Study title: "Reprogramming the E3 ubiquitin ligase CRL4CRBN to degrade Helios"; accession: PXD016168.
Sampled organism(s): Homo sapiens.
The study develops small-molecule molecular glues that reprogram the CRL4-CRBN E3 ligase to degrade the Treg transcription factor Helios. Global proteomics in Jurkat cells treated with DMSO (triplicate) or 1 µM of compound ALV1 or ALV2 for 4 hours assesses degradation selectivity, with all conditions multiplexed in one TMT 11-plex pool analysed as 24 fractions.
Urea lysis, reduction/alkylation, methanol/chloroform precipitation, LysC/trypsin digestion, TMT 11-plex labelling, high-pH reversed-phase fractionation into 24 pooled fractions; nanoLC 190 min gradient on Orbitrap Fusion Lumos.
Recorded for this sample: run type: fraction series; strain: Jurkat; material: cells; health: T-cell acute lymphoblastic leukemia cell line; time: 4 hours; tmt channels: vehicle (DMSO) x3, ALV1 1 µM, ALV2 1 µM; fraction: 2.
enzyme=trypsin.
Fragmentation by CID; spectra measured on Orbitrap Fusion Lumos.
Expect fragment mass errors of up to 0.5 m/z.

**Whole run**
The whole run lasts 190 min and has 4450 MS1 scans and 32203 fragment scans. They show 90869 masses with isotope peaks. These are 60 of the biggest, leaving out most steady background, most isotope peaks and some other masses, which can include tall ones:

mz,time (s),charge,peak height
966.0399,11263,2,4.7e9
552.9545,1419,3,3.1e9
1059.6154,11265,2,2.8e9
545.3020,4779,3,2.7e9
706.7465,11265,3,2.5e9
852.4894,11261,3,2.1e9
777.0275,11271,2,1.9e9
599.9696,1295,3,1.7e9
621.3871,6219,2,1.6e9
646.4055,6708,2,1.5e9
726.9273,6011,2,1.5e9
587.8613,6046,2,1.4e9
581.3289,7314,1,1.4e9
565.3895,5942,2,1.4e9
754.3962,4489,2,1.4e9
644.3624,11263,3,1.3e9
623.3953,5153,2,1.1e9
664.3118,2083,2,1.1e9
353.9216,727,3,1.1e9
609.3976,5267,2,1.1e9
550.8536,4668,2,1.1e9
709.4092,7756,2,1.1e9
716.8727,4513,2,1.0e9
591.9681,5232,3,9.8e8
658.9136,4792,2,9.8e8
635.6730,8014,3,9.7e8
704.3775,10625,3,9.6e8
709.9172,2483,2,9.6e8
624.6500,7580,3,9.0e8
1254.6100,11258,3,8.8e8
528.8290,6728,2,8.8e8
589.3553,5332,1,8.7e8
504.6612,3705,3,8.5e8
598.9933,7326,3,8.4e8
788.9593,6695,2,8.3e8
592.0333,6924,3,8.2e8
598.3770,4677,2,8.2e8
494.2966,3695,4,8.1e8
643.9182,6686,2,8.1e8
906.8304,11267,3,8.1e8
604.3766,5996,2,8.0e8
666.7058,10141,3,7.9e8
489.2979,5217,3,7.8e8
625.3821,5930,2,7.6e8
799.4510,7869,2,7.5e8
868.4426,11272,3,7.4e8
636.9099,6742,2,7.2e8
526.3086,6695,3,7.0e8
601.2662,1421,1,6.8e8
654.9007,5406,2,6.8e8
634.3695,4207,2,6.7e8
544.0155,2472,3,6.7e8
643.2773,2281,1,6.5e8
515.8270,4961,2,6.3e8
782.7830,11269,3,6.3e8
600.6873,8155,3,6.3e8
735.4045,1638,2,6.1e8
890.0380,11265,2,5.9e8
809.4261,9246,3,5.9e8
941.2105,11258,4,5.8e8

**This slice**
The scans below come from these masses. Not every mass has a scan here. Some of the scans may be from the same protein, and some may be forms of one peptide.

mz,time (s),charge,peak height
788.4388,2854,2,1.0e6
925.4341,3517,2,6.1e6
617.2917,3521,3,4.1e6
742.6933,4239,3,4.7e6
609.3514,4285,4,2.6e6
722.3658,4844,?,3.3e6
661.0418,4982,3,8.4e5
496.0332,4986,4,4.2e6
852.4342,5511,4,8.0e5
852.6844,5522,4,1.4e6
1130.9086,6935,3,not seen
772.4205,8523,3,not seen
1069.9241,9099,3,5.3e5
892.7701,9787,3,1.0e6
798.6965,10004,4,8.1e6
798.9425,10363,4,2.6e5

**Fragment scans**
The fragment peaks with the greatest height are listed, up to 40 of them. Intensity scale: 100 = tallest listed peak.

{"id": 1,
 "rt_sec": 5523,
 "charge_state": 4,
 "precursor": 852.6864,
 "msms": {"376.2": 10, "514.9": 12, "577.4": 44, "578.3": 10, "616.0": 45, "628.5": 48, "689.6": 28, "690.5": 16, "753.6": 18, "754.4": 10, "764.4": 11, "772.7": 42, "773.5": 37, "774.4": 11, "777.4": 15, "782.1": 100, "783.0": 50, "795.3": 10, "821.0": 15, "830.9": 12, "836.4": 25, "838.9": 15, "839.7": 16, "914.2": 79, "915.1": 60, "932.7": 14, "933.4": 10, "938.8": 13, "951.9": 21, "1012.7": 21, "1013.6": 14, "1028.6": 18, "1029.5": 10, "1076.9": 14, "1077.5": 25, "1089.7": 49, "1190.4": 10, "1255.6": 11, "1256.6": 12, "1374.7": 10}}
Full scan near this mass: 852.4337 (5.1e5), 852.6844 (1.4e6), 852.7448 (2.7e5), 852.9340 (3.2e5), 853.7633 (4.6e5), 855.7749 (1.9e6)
Assignment: (tmt)-GPVGSGSSGINIQC(cam)STIGQM(ox)PNNQSINSK(tmt) isolated at M+1
Match confidence: 80%
Runners-up: (tmt)-GPVGSGSSGIN(deam)IQC(cam)STIGQM(ox)PNNQSINSK(tmt), 10%
The 1 Da shift has two readings: isotope or deamidation.
Protein: Trinucleotide repeat-containing gene 6A protein (TNRC6A, Q8NDV7)
Interpreted peaks for the first candidate: 376.2: y1, 514.9: b10(2+), 577.4: y3, 578.3: y3 isotope, 616.0: y9(2+), 628.5: b12(2+), 689.6: y10(2+), 690.5: y4, 753.6: y11(2+), 772.7: b14(2+), 777.4: y5, 782.1: y12(2+), 838.9: y13(2+), 914.2: b17-H2O(2+), 932.7: y15(2+), 951.9: b18(2+), 1012.7: y16(2+), 1028.6: b10, 1029.5: b10 isotope, 1076.9: y17(2+), 1190.4: y19(2+), 1255.6: b12

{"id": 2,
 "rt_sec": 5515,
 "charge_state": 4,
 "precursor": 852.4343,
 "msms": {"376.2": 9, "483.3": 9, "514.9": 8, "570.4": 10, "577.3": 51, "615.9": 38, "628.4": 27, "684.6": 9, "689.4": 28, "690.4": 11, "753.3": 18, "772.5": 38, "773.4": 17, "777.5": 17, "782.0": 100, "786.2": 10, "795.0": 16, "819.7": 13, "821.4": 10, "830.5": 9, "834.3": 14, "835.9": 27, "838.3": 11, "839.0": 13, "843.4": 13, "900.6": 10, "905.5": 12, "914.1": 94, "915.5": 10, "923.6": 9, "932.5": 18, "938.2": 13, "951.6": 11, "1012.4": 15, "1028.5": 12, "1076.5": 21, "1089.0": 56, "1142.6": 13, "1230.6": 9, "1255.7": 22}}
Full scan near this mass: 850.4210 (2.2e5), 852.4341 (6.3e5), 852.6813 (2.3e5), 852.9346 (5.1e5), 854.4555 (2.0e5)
Assignment: (tmt)-GPVGSGSSGINIQC(cam)STIGQM(ox)PNNQSINSK(tmt)
Match confidence: 99%
Protein: Trinucleotide repeat-containing gene 6A protein (TNRC6A, Q8NDV7)
Interpreted peaks: 376.2: y1, 483.3: b3, 514.9: b10(2+), 577.3: y3, 615.9: y9(2+), 689.4: y10(2+), 690.4: y4, 753.3: b7-H2O or y11(2+), 772.5: b14(2+), 777.5: y5, 782.0: y12(2+), 905.5: y6, 914.1: b17-H2O(2+), 915.5: b9, 932.5: y15(2+), 951.6: b18(2+), 1012.4: y16(2+), 1028.5: b10, 1076.5: y17(2+), 1089.0: b20(2+), 1142.6: b11, 1230.6: y9, 1255.7: b12

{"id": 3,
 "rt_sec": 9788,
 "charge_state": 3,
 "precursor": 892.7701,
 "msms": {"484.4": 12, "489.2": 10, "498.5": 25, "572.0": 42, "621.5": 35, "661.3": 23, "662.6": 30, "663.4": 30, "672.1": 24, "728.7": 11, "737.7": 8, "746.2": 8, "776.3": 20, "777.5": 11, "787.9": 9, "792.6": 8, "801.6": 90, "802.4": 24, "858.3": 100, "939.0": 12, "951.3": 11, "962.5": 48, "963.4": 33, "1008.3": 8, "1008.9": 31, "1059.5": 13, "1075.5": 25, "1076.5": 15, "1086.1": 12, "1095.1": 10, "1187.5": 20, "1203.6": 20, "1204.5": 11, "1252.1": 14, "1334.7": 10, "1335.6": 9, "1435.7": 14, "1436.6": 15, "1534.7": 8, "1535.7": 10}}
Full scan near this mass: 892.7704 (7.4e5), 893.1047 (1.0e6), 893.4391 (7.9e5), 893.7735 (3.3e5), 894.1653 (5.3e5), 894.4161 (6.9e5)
Assignment: (tmt)-DLEVDGHFVTMQIWDTAGQER
Match confidence: 99%
Protein: Ras-related protein Rab-9A (RAB9A, P51151)
Interpreted peaks: 489.2: y4, 498.5: b7(2+), 572.0: b8(2+), 621.5: b9(2+), 661.3: y6, 672.1: b10(2+), 737.7: b11(2+), 776.3: y7, 777.5: y7 isotope, 801.6: b12(2+), 858.3: b13(2+) or b6, 951.3: b14(2+), 962.5: y8, 963.4: y8 isotope, 1008.9: b15(2+), 1075.5: y9, 1076.5: y9 isotope, 1187.5: b19(2+), 1203.6: y10, 1204.5: y10 isotope, 1252.1: b20(2+), 1334.7: y11, 1335.6: y11 isotope, 1435.7: y12, 1436.6: y12 isotope, 1534.7: y13

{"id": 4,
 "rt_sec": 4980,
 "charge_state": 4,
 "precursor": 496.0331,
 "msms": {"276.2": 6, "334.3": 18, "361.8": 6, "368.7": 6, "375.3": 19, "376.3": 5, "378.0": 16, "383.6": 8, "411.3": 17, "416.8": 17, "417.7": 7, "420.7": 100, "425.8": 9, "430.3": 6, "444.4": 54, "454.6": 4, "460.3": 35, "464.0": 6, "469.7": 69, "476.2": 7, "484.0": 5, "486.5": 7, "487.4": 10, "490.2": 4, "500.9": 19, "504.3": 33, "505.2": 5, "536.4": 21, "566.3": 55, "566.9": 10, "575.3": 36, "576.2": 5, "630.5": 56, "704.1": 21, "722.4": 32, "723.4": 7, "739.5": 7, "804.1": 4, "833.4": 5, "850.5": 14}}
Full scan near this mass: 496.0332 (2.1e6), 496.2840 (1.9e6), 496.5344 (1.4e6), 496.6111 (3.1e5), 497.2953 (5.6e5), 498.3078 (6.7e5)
Assignment: (tmt)-K(tmt)YHLMQFAEVTR
Match confidence: 99%
Protein: PCI domain-containing protein 2 (PCID2, Q5JVF3)
Interpreted peaks: 276.2: y2, 361.8: y6(2+), 375.3: y3, 376.3: y3 isotope, 411.3: y10(3+), 416.8: y7-H2O(2+), 420.7: b6(3+), 425.8: y7(2+), 444.4: b3(2+), 469.7: b7(3+), 500.9: b4(2+), 504.3: y4, 505.2: y4 isotope, 536.4: b9(3+), 566.3: b5(2+), 575.3: y5, 576.2: y5 isotope, 630.5: b6(2+), 704.1: b7(2+), 722.4: y6, 723.4: y6 isotope, 739.5: b8(2+), 804.1: b9(2+), 833.4: y7-NH3, 850.5: y7

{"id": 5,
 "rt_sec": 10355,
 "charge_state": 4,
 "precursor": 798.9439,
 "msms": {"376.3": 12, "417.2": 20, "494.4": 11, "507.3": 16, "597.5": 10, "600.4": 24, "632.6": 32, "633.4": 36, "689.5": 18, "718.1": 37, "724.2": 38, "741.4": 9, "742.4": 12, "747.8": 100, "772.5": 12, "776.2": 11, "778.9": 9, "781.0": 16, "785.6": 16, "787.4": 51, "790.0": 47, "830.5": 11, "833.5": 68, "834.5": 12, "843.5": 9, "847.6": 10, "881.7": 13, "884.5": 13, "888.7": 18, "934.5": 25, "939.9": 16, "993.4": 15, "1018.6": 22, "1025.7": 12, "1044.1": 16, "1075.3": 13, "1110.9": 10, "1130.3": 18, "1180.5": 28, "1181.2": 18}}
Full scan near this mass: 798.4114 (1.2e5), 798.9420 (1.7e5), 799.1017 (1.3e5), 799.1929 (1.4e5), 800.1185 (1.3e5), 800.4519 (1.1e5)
Assignment: (tmt)-DLLN(deam)GVK(tmt)PQDIDFATTATPTQMK(tmt)
Match confidence: 80%
Protein: CCA tRNA nucleotidyltransferase 1, mitochondrial (TRNT1, Q96Q11), if the peptide is right
Interpreted peaks: 376.3: y1, 417.2: y5(2+), 507.3: y2, 600.4: b7(2+), 833.5: y5, 834.5: y5 isotope, 884.5: b12(2+), 934.5: y6, 993.4: b14(2+), 1044.1: b15(2+), 1130.3: b17(2+), 1180.5: b18(2+)

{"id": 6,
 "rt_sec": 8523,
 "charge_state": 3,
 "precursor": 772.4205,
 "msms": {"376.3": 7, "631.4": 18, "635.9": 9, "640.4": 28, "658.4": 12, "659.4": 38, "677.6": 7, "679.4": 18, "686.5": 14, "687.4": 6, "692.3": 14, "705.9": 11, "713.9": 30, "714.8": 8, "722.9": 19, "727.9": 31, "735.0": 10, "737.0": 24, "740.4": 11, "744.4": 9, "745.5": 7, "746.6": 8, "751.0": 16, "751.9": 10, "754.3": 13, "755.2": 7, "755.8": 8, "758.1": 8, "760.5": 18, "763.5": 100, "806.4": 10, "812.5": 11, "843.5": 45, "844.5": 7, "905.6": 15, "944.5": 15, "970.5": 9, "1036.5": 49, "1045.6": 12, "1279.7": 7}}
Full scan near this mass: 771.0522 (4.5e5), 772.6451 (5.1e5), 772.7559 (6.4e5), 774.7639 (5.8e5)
Assignment: (tmt)-SFLDNVMPHTTPELQK(tmt)
Match confidence: 99%
Protein: Trinucleotide repeat-containing gene 6A protein (TNRC6A, Q8NDV7)
Interpreted peaks: 376.3: y1, 631.4: y9-H2O(2+), 635.9: b9(2+), 640.4: y9(2+), 686.5: b10(2+), 692.3: b4, 705.9: y10(2+), 727.9: b11-H2O(2+), 737.0: b11(2+), 746.6: y11-H2O(2+) or y4, 755.8: y11(2+), 806.4: b5, 812.5: y12(2+), 843.5: y5, 844.5: y5 isotope, 905.6: b6, 944.5: y6, 970.5: b15(2+), 1036.5: b7, 1045.6: y7, 1279.7: y9

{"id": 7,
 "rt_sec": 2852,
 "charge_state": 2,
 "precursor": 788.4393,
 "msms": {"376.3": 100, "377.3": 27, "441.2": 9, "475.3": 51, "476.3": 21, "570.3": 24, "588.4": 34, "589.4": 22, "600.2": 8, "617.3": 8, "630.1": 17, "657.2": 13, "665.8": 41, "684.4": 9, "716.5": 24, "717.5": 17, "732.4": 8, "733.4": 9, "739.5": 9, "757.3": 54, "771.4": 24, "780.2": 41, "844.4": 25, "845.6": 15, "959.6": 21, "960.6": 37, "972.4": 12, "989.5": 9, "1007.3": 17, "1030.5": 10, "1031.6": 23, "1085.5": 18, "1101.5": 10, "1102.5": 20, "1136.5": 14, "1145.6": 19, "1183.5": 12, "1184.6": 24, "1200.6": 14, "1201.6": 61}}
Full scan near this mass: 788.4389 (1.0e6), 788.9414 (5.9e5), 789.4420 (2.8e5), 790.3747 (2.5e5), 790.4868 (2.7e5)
Assignment: VFANNADQQLVK(tmt)
Match confidence: 99%
Protein: PCI domain-containing protein 2 (PCID2, Q5JVF3)
Interpreted peaks: 376.3: y1, 377.3: y1 isotope, 475.3: y2, 476.3: y2 isotope, 570.3: y3-H2O, 588.4: y3, 600.2: b6-NH3, 617.3: b6, 630.1: y9(2+), 665.8: y10(2+), 716.5: y4, 732.4: b7, 844.4: y5, 845.6: y5 isotope, 959.6: y6, 1030.5: y7, 1101.5: b10, 1183.5: b11-NH3, 1200.6: b11

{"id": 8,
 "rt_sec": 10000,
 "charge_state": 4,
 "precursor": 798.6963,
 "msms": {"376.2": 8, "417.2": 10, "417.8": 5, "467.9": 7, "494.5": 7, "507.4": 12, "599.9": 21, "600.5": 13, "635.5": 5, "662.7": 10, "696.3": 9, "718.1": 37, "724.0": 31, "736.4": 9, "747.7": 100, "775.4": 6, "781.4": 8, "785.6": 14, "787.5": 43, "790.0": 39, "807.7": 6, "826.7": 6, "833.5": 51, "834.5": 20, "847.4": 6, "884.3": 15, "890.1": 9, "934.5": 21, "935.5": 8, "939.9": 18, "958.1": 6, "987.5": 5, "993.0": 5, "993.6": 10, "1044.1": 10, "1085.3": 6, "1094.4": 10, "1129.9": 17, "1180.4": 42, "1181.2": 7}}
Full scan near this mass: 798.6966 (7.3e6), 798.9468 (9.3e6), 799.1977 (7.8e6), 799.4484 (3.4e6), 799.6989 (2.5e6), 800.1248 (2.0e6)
Assignment: (tmt)-DLLNGVK(tmt)PQDIDFATTATPTQMK(tmt)
Match confidence: 99%
Protein: CCA tRNA nucleotidyltransferase 1, mitochondrial (TRNT1, Q96Q11)
Interpreted peaks: 376.2: y1, 417.2: y5(2+), 467.9: y6(2+), 507.4: y2, 599.9: b7(2+), 635.5: y3, 736.4: y4, 826.7: b11(2+), 833.5: y5, 834.5: y5 isotope, 884.3: b12(2+), 934.5: y6, 935.5: y6 isotope, 987.5: y7-H2O, 993.0: b14(2+), 1085.3: b16-H2O(2+), 1094.4: b16(2+), 1129.9: b17(2+), 1180.4: b18(2+)

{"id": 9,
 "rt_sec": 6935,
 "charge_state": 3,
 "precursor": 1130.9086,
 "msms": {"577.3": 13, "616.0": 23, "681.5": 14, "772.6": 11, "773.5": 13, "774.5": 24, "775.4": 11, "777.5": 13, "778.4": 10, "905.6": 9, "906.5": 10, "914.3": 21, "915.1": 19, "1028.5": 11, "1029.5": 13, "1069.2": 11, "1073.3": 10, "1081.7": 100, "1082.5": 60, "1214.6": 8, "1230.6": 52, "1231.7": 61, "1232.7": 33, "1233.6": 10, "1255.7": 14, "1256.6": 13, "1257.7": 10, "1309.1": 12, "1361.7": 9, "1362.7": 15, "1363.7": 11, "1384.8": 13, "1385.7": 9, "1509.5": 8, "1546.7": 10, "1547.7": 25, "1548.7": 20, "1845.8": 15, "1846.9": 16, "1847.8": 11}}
Against scan 2, this peptide measures about 16.00 Da lighter. The peaks in common include scan 2's b10, b12, b14(2+), y3, y5, y6, y9 and y9(2+). Moved by the same mass, divided by the ion's charge: that scan's y10(2+) to 681.5.
Assignment: (tmt)-GPVGSGSSGINIQC(cam)STIGQMPNNQSINSK(tmt)
Match confidence: 90%
Protein: Trinucleotide repeat-containing gene 6A protein (TNRC6A, Q8NDV7)
Interpreted peaks: 577.3: y3, 616.0: y9(2+), 681.5: y10(2+), 772.6: b14(2+), 777.5: y5, 905.6: y6, 1028.5: b10, 1230.6: y9, 1255.7: b12, 1256.6: b12 isotope, 1361.7: y10, 1546.7: y12

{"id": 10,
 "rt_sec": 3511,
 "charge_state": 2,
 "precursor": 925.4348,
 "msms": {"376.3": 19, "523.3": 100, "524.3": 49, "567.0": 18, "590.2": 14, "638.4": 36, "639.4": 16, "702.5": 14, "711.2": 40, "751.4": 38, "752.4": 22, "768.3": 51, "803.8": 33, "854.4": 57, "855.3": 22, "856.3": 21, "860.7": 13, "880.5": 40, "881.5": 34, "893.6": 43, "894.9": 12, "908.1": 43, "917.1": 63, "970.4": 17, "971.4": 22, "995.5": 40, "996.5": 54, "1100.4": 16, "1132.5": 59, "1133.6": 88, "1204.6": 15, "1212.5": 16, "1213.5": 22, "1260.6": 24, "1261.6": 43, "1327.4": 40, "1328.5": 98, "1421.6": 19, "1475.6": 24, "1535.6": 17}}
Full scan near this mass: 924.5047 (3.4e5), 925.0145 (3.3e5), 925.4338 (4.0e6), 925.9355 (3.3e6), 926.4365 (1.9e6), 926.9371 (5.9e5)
Assignment: (ac)-TTANC(cam)GAHDELDFK(tmt)
Match confidence: 99%
Protein: Nuclear factor of activated T-cells, cytoplasmic 3 (NFATC3, Q12968)
Interpreted peaks: 376.3: y1, 523.3: y2, 567.0: y7(2+), 590.2: b5, 638.4: y3, 639.4: y3 isotope, 711.2: y10(2+), 751.4: y4, 752.4: y4 isotope, 768.3: y11(2+), 803.8: y12(2+), 854.4: y13(2+), 880.5: y5, 970.4: b9, 995.5: y6, 1132.5: y7, 1212.5: b11, 1260.6: y9, 1327.4: b12

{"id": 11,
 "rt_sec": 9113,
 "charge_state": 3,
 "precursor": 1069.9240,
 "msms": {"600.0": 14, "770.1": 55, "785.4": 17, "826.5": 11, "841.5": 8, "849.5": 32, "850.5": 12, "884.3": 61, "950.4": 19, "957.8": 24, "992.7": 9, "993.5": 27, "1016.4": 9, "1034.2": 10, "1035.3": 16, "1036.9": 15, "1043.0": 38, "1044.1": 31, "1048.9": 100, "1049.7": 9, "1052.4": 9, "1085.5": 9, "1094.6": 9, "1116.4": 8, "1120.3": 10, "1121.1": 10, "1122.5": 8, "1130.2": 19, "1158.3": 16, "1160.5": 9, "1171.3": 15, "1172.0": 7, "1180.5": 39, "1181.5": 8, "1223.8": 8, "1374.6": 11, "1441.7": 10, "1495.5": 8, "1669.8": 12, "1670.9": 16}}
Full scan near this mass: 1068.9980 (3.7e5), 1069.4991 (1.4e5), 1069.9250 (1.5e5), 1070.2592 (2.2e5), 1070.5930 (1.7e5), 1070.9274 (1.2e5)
Against scan 8, this peptide measures about 15.99 Da heavier. Shared peaks include that scan's b7(2+), b12(2+), b14(2+), b16(2+) and b18(2+). Moved by the same mass: scan 8's y5 to 849.5, y6 to 950.4.
Assignment: (tmt)-DLLNGVK(tmt)PQDIDFATTATPTQM(ox)K(tmt)
Match confidence: 99%
Protein: CCA tRNA nucleotidyltransferase 1, mitochondrial (TRNT1, Q96Q11)
Interpreted peaks: 600.0: b7(2+), 770.1: b10(2+), 826.5: b11(2+) or y13-H2O(2+), 841.5: b6, 849.5: y5, 850.5: y5 isotope, 884.3: b12(2+), 950.4: y6, 957.8: b13(2+), 993.5: b14(2+), 1094.6: b16(2+), 1122.5: y8, 1171.3: b18-H2O(2+), 1180.5: b18(2+), 1223.8: y9, 1441.7: y11, 1669.8: y13

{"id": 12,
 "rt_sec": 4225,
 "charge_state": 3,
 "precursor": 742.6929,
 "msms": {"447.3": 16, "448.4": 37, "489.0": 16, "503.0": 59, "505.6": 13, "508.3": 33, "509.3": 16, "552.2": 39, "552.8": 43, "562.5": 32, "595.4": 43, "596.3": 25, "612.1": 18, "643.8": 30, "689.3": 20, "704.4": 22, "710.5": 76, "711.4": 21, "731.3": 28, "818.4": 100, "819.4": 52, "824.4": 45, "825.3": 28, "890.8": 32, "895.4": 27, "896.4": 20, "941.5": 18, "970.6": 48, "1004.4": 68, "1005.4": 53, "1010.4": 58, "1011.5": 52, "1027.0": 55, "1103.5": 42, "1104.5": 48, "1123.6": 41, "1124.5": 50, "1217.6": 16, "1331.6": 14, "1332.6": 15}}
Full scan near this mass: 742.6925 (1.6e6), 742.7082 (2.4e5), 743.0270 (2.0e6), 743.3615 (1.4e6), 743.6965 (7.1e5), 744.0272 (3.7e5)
Assignment: (tmt)-ESGGEEWVLDANDSPVHR
Match confidence: 99%
Protein: Unconventional myosin-IXb (MYO9B, Q13459)
Interpreted peaks: 448.4: y8(2+), 505.6: y9(2+), 508.3: y4, 562.5: y10(2+), 595.4: y5, 612.1: y11(2+), 689.3: b5, 710.5: y6, 711.4: y6 isotope, 818.4: b6, 819.4: b6 isotope, 824.4: y7, 825.3: y7 isotope, 890.8: y16(2+), 895.4: y8, 896.4: y8 isotope, 1004.4: b7, 1005.4: b7 isotope, 1010.4: y9, 1103.5: b8, 1123.6: y10, 1331.6: b10

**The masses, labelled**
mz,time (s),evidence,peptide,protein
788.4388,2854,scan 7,VFANNADQQLVK(tmt),PCID2
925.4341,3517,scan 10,(ac)-TTANC(cam)GAHDELDFK(tmt),NFATC3
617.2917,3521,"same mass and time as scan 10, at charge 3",(ac)-TTANC(cam)GAHDELDFK(tmt),NFATC3
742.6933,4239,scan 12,(tmt)-ESGGEEWVLDANDSPVHR,MYO9B
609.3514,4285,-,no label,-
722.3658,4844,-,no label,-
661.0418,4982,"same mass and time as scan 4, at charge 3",(tmt)-K(tmt)YHLMQFAEVTR,PCID2
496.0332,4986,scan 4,(tmt)-K(tmt)YHLMQFAEVTR,PCID2
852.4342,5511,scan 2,(tmt)-GPVGSGSSGINIQC(cam)STIGQM(ox)PNNQSINSK(tmt),TNRC6A
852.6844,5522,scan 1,(tmt)-GPVGSGSSGINIQC(cam)STIGQM(ox)PNNQSINSK(tmt) isolated at M+1 (uncertain),TNRC6A
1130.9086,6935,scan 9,(tmt)-GPVGSGSSGINIQC(cam)STIGQMPNNQSINSK(tmt),TNRC6A
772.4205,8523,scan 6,(tmt)-SFLDNVMPHTTPELQK(tmt),TNRC6A
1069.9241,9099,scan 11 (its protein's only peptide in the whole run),(tmt)-DLLNGVK(tmt)PQDIDFATTATPTQM(ox)K(tmt),TRNT1 (rests on one peptide)
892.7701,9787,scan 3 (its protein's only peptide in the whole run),(tmt)-DLEVDGHFVTMQIWDTAGQER,RAB9A (rests on one peptide)
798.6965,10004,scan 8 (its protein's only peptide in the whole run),(tmt)-DLLNGVK(tmt)PQDIDFATTATPTQMK(tmt),TRNT1 (rests on one peptide)
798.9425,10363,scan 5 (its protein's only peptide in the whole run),(tmt)-DLLN(deam)GVK(tmt)PQDIDFATTATPTQMK(tmt) (uncertain),"TRNT1, if the peptide is right (rests on one peptide)"

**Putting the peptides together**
- Scans 1, 2, 6 and 9: 2 peptides of Trinucleotide repeat-containing gene 6A protein (TNRC6A, Q8NDV7). These scans cover residues 382-410 and 1485-1500 of its 1962 residues.
- Scans 4 and 7: 2 peptides of PCI domain-containing protein 2 (PCID2, Q5JVF3). These scans cover residues 117-128 and 273-284 of its 399 residues.